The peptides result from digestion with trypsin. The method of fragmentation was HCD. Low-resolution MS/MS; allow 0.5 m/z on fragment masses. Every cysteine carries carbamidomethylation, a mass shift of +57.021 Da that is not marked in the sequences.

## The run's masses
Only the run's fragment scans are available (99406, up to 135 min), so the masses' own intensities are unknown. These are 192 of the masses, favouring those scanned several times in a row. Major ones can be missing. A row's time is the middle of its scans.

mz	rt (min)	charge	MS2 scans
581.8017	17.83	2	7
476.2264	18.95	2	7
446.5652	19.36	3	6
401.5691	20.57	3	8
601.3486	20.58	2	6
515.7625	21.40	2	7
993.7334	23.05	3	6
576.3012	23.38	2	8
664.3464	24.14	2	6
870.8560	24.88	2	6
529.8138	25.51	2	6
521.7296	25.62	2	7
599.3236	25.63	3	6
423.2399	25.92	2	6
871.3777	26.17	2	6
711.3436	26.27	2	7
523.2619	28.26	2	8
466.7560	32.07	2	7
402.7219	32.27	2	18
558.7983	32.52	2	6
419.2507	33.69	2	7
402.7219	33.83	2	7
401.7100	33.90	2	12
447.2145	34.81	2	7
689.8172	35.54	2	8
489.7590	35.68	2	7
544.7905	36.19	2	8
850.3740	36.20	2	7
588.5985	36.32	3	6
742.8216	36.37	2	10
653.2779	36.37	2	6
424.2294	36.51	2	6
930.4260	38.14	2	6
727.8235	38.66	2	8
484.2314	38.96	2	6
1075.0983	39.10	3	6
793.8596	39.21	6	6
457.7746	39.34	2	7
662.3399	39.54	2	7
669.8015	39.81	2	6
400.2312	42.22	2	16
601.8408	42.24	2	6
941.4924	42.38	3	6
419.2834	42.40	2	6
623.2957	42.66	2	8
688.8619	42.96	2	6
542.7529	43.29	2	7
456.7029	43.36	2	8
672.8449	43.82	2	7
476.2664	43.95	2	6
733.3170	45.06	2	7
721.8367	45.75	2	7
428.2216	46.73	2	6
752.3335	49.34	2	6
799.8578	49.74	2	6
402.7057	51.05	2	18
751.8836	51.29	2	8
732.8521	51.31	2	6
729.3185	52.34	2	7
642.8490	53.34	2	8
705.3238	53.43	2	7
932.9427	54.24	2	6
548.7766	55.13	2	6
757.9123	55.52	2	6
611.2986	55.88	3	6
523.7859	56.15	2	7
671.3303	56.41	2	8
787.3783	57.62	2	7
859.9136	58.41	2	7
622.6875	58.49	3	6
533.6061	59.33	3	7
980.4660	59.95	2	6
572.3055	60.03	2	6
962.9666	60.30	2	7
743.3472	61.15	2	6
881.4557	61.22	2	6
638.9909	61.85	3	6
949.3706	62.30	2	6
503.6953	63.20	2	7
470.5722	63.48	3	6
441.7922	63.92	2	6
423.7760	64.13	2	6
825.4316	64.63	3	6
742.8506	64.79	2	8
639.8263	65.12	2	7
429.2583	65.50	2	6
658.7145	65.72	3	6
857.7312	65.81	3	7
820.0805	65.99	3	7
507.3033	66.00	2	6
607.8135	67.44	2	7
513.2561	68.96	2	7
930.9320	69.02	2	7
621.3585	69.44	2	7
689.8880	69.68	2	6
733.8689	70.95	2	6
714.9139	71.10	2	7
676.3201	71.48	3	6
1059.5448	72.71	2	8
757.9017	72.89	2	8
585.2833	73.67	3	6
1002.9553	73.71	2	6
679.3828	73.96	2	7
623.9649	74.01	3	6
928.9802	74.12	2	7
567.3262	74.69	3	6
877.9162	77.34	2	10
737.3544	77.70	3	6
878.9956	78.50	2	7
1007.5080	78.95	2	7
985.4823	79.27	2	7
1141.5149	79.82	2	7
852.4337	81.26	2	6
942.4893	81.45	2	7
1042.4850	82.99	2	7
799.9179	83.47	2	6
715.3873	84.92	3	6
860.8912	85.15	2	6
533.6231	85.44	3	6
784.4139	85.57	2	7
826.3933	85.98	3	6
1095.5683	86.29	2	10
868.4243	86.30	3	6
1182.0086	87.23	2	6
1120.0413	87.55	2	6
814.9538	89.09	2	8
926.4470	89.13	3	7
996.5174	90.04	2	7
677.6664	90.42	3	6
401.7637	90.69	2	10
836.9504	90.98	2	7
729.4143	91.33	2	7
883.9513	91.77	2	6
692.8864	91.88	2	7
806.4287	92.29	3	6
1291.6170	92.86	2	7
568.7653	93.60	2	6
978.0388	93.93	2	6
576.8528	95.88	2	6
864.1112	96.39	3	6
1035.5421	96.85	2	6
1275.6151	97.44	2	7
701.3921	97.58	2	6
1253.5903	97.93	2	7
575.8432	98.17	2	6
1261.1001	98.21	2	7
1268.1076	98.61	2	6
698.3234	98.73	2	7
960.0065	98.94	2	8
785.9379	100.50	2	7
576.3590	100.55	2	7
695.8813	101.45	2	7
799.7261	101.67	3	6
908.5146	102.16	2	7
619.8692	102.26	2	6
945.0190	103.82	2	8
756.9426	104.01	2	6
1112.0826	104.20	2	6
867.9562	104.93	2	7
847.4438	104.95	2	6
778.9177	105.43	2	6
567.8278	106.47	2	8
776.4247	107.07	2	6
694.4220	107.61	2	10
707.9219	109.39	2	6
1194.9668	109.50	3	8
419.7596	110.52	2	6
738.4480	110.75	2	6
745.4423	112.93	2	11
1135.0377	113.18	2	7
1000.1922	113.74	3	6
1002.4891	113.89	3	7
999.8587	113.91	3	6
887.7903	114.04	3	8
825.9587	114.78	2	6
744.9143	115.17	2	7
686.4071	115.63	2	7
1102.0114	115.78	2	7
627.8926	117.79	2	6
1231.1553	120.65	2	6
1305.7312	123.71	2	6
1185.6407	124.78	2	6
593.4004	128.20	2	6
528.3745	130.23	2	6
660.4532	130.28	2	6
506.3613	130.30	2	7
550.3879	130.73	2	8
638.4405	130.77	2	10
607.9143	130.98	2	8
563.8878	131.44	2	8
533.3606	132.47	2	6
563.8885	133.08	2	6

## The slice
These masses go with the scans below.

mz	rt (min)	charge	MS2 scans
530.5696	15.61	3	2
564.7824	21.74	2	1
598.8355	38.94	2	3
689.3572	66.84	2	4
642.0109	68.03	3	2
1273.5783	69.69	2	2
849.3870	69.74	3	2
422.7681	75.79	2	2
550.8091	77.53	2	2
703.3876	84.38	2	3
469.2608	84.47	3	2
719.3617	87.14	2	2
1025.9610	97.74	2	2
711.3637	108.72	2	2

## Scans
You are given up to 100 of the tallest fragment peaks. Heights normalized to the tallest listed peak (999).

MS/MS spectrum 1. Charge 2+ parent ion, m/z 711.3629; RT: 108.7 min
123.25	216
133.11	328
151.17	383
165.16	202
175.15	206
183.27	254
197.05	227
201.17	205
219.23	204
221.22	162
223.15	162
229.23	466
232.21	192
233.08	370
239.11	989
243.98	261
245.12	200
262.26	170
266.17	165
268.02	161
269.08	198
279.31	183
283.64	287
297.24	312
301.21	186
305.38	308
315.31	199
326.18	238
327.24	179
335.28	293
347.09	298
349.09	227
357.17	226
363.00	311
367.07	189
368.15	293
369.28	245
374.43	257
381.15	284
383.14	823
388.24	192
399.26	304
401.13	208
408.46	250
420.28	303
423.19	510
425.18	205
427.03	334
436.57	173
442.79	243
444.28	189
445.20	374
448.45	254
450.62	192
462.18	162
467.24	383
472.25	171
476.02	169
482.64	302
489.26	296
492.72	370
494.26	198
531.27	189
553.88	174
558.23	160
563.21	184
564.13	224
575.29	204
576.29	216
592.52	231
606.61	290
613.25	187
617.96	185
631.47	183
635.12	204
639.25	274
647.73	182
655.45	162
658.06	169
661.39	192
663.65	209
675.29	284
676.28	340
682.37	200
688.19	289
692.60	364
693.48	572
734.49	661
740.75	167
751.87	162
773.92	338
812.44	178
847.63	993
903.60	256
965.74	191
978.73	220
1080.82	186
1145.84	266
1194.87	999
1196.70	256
Marked peaks:
y1 +R	175.15
y3 +QA	374.43
y4 +A	445.20
y5 +F	592.52
y6 +A	663.65
y7 +A	734.49
y8 +L	847.63
y9 +M	978.73
y11 +DT	1194.87
b4	444.28
b5 +M	575.29
b3-NH3	326.18
b5-NH3	558.23
b8-H2O	812.44
a3	315.31
Assignment: NLDTMLAAFAQAR (99%)

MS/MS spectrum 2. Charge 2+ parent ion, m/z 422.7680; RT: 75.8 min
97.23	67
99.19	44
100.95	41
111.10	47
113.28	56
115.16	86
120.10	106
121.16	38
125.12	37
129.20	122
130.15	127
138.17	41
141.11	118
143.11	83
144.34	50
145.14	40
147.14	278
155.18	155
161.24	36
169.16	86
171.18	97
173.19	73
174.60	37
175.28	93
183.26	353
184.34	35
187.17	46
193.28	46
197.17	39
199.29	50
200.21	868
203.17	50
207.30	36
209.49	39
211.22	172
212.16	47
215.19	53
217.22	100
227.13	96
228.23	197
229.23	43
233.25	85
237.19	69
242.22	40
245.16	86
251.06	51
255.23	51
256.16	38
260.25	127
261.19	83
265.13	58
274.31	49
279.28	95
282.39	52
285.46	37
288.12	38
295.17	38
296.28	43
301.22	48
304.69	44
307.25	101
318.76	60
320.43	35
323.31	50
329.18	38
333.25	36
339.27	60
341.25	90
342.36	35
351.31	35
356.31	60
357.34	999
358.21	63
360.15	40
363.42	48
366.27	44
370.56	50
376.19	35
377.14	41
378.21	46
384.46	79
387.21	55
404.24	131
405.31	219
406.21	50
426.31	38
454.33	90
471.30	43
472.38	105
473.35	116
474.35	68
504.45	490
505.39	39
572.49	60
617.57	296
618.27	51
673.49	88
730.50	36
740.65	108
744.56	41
Marked peaks:
y1 +K	147.14
y2 +I	260.25
y3 +P	357.34
y4 +F	504.45
y5 +L	617.57
y6 +L	730.50
b2 +NL	228.23
b3 +L	341.25
y1-H2O	129.20
y1-NH3	130.15
y2-H2O	242.22
y3-H2O	339.27
b2-NH3	211.22
b3-H2O	323.31
b4-NH3	471.30
a2	200.21
immonium F	120.10
y3 13C	358.21
y4 13C	505.39
Assignment: NLLFPIK (99%)

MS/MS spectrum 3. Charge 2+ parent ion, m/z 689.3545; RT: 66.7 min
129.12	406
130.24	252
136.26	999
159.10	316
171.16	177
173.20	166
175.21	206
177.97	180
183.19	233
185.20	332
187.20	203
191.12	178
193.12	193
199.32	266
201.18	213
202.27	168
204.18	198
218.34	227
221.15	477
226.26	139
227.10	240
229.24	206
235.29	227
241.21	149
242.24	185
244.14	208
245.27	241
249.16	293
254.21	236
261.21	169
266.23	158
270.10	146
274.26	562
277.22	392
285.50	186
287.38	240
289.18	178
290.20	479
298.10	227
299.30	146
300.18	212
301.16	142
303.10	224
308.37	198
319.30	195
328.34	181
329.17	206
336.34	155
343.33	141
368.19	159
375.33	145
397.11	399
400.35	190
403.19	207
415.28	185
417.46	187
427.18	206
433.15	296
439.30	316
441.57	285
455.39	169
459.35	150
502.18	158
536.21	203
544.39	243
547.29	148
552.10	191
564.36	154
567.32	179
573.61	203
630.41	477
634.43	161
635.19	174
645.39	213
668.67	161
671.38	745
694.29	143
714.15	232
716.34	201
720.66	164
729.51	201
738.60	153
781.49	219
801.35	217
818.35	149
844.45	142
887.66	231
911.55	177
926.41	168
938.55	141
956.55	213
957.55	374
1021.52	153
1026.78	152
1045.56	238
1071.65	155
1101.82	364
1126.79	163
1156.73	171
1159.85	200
Marked peaks:
y1 +R	175.21
y2 +V	274.26
y4 +LD	502.18
y6 +GA	630.41
y7 +V	729.51
y10 +EEN	1101.82
b2 +YL	277.22
a2	249.16
Assignment: YLEENVGALDVR (90%)

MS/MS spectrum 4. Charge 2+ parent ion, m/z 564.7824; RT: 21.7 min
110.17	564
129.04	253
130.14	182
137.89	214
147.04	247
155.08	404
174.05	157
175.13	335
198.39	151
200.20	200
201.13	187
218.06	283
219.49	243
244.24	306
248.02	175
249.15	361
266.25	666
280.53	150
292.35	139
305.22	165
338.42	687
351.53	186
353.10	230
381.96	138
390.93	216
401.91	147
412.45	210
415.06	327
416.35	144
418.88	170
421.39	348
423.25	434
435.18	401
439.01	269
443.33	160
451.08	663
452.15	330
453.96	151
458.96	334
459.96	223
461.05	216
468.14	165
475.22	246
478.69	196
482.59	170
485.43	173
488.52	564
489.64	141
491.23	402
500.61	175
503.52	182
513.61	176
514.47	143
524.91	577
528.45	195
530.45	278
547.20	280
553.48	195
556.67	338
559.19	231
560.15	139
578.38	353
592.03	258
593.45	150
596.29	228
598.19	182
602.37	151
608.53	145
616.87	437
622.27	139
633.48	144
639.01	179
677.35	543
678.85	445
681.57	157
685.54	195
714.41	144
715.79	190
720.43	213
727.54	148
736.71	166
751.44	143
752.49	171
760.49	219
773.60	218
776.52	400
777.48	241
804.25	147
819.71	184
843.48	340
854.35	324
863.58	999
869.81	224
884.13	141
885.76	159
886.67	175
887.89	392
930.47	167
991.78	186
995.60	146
Marked peaks:
y1 +R	175.13
y6	677.35
y7 +V	776.52
y8 +S	863.58
b2 +HQ	266.25
b3 +S	353.10
y3-H2O	416.35
b2-H2O	248.02
b2-NH3	249.15
b4-NH3	435.18
precursor-NH3(2+)	556.67
Assignment: HQSVTAAVCR (99%)

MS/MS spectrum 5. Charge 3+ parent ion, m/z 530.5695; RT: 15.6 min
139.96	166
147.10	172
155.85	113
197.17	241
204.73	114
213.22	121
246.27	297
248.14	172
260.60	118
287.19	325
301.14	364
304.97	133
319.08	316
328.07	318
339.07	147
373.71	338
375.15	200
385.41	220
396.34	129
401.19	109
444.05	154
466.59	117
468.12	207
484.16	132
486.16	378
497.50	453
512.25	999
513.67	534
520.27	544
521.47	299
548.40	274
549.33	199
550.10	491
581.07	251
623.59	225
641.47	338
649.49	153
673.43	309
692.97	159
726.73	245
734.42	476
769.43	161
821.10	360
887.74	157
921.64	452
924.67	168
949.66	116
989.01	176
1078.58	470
Marked peaks:
y2 +AR	246.27
y3 +E	375.15
y4 +H	512.25
y5 +E	641.47
y6 +Q	769.43
y6(2+)	385.41
b4	548.40
b8	949.66
b9 +E	1078.58
b3-H2O	401.19
a5	649.49
Assignment: FRDEESGQEHEAR (99%)

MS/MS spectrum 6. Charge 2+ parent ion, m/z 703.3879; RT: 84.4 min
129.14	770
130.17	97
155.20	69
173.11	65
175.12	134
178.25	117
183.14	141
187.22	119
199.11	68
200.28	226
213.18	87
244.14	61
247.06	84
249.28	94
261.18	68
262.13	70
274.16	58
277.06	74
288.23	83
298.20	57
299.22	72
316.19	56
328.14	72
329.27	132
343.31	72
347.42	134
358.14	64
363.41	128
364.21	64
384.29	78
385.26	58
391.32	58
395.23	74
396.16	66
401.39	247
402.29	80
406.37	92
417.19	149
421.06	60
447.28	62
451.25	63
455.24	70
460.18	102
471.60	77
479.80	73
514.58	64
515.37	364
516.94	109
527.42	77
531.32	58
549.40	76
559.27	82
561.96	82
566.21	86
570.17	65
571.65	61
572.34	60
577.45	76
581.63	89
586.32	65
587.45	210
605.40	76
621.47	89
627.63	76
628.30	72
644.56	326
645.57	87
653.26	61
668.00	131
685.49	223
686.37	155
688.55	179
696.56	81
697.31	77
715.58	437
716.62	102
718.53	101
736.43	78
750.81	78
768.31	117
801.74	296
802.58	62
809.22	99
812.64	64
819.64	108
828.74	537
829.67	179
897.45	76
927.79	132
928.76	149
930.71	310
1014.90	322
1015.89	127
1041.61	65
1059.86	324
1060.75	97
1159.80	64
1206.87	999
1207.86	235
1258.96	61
Marked peaks:
y1 +R	175.12
y2 +L	288.23
y3 +L	401.39
y6 +TAD	688.55
y7 +L	801.74
y8 +E	930.71
y9 +E	1059.86
y10 +F	1206.87
y11(2+) +K	668.00
b2 +AK	200.28
b3 +F	347.42
b5 +EE	605.40
b6 +L	718.53
b7 +T	819.64
b2-NH3	183.14
b3-H2O	329.27
a5	577.45
y5 or b5-H2O	587.45
y3 13C	402.29
y9 13C	1060.75
y10 13C	1207.86
Assignment: AKFEELTADLLR (99%)

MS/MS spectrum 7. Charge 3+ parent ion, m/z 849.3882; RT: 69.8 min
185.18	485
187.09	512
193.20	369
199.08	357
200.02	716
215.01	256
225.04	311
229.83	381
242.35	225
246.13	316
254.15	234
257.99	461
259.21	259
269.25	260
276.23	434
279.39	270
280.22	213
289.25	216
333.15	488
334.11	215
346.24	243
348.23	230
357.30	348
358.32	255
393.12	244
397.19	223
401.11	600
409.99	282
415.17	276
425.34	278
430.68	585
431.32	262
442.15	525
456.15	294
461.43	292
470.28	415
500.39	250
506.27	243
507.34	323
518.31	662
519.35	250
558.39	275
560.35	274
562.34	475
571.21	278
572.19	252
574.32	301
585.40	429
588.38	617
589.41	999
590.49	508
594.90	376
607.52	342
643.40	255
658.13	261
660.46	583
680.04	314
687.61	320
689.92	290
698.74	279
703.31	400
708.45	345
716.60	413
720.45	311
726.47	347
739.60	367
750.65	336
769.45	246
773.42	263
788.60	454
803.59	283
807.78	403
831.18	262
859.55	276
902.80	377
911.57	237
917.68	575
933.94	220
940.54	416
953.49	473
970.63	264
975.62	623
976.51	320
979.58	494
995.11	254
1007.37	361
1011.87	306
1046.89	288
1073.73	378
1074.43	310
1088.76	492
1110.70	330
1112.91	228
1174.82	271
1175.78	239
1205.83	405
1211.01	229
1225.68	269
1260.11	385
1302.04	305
Marked peaks:
y2 +AR	246.13
y3 +S	333.15
y4 +Q	461.43
y5 +G	518.31
y6 +A	589.41
y7 +A	660.46
y8 +Q	788.60
y9 +E	917.68
y11 +QE	1174.82
b4	401.11
b5 +V	500.39
b8 +DED	859.55
b18(2+)	979.58
y7-NH3	643.40
b3-H2O	254.15
b18-H2O(2+)	970.63
a2	187.09
y20(2+) or b10	1073.73
y5 13C	519.35
y6 13C	590.49
y11 13C	1175.78
Assignment: LTGEVDEDDVLDAQEEQAAGQSAR (99%)

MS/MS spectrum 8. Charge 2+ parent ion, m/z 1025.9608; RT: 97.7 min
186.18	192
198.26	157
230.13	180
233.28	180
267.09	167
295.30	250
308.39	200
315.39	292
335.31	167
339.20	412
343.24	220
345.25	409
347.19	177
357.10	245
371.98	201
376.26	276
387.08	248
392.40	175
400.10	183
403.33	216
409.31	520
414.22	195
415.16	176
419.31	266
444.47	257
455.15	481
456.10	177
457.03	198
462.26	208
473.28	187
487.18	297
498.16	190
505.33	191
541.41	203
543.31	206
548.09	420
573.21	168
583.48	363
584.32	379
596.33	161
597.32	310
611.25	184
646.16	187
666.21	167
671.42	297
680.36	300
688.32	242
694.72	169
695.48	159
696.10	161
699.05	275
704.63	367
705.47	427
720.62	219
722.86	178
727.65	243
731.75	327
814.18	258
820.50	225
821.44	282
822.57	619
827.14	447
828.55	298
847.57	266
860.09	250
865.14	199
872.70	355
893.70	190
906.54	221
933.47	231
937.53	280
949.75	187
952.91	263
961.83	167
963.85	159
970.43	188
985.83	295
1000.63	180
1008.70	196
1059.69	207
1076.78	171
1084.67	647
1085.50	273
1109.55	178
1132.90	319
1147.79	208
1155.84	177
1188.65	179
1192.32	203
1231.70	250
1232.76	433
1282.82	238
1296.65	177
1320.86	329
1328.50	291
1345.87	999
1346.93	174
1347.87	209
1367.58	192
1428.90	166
Marked peaks:
y3 +YAR	409.31
y7	822.57
y8 +D	937.53
y9 +F	1084.67
y10 +F	1231.70
y11 +N	1345.87
b8	820.50
b13	1428.90
b4-H2O	403.33
b7-H2O	688.32
y9 13C	1085.50
y11 13C	1346.93
Assignment: AAYDEGVNFFDQADVYAR (99%)

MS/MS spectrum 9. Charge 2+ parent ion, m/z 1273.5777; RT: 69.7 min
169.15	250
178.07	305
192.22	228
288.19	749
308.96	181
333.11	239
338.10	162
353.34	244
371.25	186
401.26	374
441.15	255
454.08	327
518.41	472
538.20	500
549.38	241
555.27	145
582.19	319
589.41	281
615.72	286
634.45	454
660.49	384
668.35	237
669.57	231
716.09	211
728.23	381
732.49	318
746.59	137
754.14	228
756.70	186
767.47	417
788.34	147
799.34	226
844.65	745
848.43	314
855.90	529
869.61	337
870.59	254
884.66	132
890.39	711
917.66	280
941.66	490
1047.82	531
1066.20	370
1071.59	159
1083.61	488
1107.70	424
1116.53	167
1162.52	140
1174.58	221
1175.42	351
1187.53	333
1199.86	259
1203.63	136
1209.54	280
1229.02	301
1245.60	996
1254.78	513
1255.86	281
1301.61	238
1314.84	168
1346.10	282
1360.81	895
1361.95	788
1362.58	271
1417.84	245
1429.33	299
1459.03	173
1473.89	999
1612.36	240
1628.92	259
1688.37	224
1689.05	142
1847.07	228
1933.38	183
Same neutral mass as scan 7, at another charge and at about the same time. Recurring here: that scan's b4, y3, y5, y6, y7, y8, y9 and y11.
Marked peaks:
y3 +SAR	333.11
y5 +GQ	518.41
y6 +A	589.41
y7 +A	660.49
y8 +Q	788.34
y9 +E	917.66
y11 +QE	1174.58
y12 +A	1245.60
y13 +D	1360.81
y14 +L	1473.89
y16(2+) +DV	844.65
b4	401.26
b12	1301.61
y13 13C	1361.95
Assignment: LTGEVDEDDVLDAQEEQAAGQSAR (99%)

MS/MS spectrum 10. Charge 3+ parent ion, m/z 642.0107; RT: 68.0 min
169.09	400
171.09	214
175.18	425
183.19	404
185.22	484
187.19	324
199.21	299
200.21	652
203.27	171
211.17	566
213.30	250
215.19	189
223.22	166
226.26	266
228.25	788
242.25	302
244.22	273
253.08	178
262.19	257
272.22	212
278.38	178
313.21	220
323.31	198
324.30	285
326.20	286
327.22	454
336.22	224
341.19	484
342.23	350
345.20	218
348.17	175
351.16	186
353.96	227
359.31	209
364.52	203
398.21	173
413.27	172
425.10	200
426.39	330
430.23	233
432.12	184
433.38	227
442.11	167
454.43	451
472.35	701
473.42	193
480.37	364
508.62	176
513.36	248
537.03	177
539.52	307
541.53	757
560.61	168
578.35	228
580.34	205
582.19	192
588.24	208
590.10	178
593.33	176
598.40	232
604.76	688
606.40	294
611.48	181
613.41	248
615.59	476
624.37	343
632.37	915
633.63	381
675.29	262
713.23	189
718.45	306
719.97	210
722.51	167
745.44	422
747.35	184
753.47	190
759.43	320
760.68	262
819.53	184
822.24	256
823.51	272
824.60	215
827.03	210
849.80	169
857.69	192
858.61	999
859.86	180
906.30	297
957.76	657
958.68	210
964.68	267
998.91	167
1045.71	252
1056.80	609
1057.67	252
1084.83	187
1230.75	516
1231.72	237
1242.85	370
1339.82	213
Marked peaks: none made
Assignment: none found

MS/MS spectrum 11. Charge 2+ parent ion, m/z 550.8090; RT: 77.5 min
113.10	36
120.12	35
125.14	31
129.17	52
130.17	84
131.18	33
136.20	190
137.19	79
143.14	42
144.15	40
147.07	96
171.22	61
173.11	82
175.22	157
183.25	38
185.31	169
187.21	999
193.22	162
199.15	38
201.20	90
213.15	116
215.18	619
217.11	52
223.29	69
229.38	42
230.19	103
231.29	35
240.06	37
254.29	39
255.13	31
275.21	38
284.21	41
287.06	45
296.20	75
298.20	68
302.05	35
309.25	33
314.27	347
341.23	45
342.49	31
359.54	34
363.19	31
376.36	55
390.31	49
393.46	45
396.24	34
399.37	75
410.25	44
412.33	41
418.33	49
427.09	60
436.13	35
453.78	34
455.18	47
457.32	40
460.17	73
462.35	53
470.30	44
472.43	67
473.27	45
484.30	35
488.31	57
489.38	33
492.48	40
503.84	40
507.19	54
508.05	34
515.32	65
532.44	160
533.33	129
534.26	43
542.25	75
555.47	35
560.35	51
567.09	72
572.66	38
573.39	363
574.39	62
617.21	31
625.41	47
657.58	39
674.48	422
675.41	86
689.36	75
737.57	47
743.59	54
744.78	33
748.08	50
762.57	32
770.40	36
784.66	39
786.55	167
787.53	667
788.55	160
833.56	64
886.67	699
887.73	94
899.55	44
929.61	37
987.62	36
Marked peaks:
y1 +R	175.22
y4 +PWD	573.39
y5 +T	674.48
y6 +I	787.53
y7 +V	886.67
b2 +TL	215.18
b3 +V	314.27
b6 +ITP	625.41
b3-H2O	296.20
a2	187.21
y4 13C	574.39
y5 13C	675.41
y6 13C	788.55
y7 13C	887.73
Assignment: TLVITPWDR (99%)

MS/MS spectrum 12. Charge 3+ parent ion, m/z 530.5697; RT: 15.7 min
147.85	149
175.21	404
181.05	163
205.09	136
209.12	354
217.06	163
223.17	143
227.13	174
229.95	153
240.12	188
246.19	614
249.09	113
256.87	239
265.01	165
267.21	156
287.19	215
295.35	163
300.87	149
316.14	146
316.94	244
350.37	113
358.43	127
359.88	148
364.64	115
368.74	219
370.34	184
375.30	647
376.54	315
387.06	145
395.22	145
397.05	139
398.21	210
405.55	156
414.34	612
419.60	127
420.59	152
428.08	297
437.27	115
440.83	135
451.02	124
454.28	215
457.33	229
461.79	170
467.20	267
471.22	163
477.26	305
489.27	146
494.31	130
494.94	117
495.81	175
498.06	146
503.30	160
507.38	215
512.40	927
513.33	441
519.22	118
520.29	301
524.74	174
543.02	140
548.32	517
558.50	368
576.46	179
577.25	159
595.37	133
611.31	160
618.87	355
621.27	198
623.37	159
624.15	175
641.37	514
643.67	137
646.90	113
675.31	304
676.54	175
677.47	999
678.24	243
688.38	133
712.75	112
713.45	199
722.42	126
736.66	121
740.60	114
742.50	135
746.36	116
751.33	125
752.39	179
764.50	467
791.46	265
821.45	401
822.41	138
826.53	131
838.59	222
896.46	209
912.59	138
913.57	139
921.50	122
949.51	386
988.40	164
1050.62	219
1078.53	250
The same precursor as scan 5 and at about the same time. The peaks in common include scan 5's b4, b8, b9, y2, y3, y4 and y5.
Marked peaks:
y1 +R	175.21
y2 +A	246.19
y3 +E	375.30
y4 +H	512.40
y5 +E	641.37
y7 +GQ	826.53
y8 +S	913.57
y8(2+)	457.33
b4	548.32
b5 +E	677.47
b6 +S	764.50
b7 +G	821.45
b8 +Q	949.51
b9 +E	1078.53
y4-H2O	494.31
y5-H2O	623.37
b6-H2O	746.36
b7 13C	822.41
Assignment: FRDEESGQEHEAR (99%)

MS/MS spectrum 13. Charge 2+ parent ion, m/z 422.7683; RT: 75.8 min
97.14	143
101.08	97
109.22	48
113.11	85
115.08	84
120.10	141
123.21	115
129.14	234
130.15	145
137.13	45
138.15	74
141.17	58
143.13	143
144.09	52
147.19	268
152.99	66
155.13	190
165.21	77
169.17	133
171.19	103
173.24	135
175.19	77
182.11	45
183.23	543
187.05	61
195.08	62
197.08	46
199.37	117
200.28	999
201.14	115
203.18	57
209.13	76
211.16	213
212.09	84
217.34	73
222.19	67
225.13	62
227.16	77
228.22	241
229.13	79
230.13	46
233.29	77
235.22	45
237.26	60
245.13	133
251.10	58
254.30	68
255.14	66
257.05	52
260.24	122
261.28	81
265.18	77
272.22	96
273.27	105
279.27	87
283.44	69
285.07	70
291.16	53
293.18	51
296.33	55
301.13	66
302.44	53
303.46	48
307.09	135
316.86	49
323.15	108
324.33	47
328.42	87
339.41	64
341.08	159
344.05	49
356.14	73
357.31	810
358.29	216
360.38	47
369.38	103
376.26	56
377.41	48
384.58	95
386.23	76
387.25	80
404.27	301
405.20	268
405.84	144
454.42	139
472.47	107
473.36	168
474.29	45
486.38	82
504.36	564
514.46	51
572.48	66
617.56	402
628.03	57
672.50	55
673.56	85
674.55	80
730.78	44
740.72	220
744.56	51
Same precursor as scan 2 and at about the same time. Recurring here: scan 2's b2, y1, y2, y3, y4 and y5.
Marked peaks:
y1 +K	147.19
y2 +I	260.24
y3 +P	357.31
y4 +F	504.36
y5 +L	617.56
b2 +NL	228.22
y1-H2O	129.14
b2-NH3	211.16
a2	200.28
immonium F	120.10
y3 13C	358.29
Assignment: NLLFPIK (99%)

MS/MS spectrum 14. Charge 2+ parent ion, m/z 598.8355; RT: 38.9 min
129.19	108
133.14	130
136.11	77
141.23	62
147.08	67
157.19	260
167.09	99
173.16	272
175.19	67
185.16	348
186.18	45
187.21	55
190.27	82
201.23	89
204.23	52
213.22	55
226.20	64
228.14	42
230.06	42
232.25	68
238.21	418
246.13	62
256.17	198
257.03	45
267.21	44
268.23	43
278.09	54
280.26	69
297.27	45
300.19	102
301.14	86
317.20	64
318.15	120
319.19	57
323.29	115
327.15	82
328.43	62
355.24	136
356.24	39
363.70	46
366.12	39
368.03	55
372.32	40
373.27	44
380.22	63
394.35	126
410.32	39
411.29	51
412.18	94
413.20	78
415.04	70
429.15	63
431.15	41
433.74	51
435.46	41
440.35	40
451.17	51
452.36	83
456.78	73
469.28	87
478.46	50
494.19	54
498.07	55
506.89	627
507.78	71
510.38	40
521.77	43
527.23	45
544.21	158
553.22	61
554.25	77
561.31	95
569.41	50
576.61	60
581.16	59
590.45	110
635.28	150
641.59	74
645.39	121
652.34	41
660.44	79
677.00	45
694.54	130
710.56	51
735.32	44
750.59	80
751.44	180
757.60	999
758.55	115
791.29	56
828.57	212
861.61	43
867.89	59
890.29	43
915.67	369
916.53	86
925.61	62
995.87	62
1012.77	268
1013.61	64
Marked peaks:
y2 +GK	204.23
y6	561.31
y7 +V	660.44
y8 +P	757.60
y9 +A	828.57
y10 +S	915.67
y11 +P	1012.77
y11(2+)	506.89
b2 +AL	185.16
b5 +PSA	440.35
y2-NH3	187.21
a2	157.19
y8 13C	758.55
y10 13C	916.53
y11 13C	1013.61
Assignment: ALPSAPVSQAAGK (99%)

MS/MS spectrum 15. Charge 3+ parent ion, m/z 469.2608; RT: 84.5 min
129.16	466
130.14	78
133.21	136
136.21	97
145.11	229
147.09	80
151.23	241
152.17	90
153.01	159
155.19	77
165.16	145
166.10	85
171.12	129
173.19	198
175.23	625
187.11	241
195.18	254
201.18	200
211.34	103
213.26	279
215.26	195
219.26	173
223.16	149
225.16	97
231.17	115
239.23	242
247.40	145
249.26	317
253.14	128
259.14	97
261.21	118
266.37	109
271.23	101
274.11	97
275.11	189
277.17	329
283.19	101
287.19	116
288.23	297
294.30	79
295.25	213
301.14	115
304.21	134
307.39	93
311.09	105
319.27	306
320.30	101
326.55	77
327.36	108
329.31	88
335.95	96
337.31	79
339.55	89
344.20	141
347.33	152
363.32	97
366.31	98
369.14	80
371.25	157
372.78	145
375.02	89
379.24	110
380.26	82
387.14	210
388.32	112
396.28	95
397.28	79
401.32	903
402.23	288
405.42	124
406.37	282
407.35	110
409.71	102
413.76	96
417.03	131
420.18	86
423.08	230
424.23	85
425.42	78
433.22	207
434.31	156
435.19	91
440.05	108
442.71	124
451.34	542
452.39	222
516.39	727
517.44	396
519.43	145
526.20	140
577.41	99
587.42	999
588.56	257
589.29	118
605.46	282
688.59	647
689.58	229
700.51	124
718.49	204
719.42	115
Same neutral mass as scan 6, at another charge and at about the same time. Shared peaks include scan 6's b3, b6, y1, y2, y3 and y6.
Marked peaks:
y1 +R	175.23
y2 +L	288.23
y3 +L	401.32
y4 +D	516.39
y5 +A	587.42
y6 +T	688.59
b3 +AKF	347.33
b6 +EEL	718.49
b3-H2O	329.31
a3	319.27
y3 13C	402.23
y5 13C	588.56
y6 13C	689.58
b6 13C	719.42
Assignment: AKFEELTADLLR (99%)

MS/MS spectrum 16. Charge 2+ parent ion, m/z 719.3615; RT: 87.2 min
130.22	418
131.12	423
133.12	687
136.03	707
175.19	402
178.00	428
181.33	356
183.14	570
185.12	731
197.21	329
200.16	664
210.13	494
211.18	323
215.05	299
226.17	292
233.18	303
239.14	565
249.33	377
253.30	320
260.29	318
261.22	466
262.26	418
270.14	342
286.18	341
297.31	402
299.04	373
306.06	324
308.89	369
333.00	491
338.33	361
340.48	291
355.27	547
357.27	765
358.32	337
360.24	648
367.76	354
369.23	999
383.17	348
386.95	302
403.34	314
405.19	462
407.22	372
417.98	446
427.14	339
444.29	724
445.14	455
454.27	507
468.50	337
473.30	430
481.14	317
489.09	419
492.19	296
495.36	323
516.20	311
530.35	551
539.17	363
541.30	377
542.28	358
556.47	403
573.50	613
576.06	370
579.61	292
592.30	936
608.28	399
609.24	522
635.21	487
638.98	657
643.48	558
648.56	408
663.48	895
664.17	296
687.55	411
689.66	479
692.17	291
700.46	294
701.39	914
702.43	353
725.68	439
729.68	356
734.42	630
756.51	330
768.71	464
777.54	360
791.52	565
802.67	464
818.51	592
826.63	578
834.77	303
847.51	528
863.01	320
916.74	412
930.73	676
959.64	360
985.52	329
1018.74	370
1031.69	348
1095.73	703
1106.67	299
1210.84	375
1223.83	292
Relative to scan 1, this peptide measures about 16.00 Da heavier. The peaks in common include scan 1's b4, y1, y5, y6, y7 and y8. Moved by the same mass: scan 1's y11 to 1210.84.
Marked peaks:
y1 +R	175.19
y5	592.30
y6 +A	663.48
y7 +A	734.42
y8 +L	847.51
y10 +TM[Oxidation]	1095.73
y11 +D	1210.84
b4	444.29
a2	200.16
Assignment: NLDTM[Oxidation]LAAFAQAR (99%)

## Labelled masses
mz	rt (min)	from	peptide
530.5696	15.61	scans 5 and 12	FRDEESGQEHEAR
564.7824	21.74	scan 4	HQSVTAAVCR
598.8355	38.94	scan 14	ALPSAPVSQAAGK
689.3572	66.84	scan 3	YLEENVGALDVR
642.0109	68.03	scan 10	unassigned
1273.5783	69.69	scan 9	LTGEVDEDDVLDAQEEQAAGQSAR
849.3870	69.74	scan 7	LTGEVDEDDVLDAQEEQAAGQSAR
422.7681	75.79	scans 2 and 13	NLLFPIK
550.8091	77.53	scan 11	TLVITPWDR
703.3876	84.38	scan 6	AKFEELTADLLR
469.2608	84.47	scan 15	AKFEELTADLLR
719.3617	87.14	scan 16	NLDTM[Oxidation]LAAFAQAR
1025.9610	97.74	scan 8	AAYDEGVNFFDQADVYAR
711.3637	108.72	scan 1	NLDTMLAAFAQAR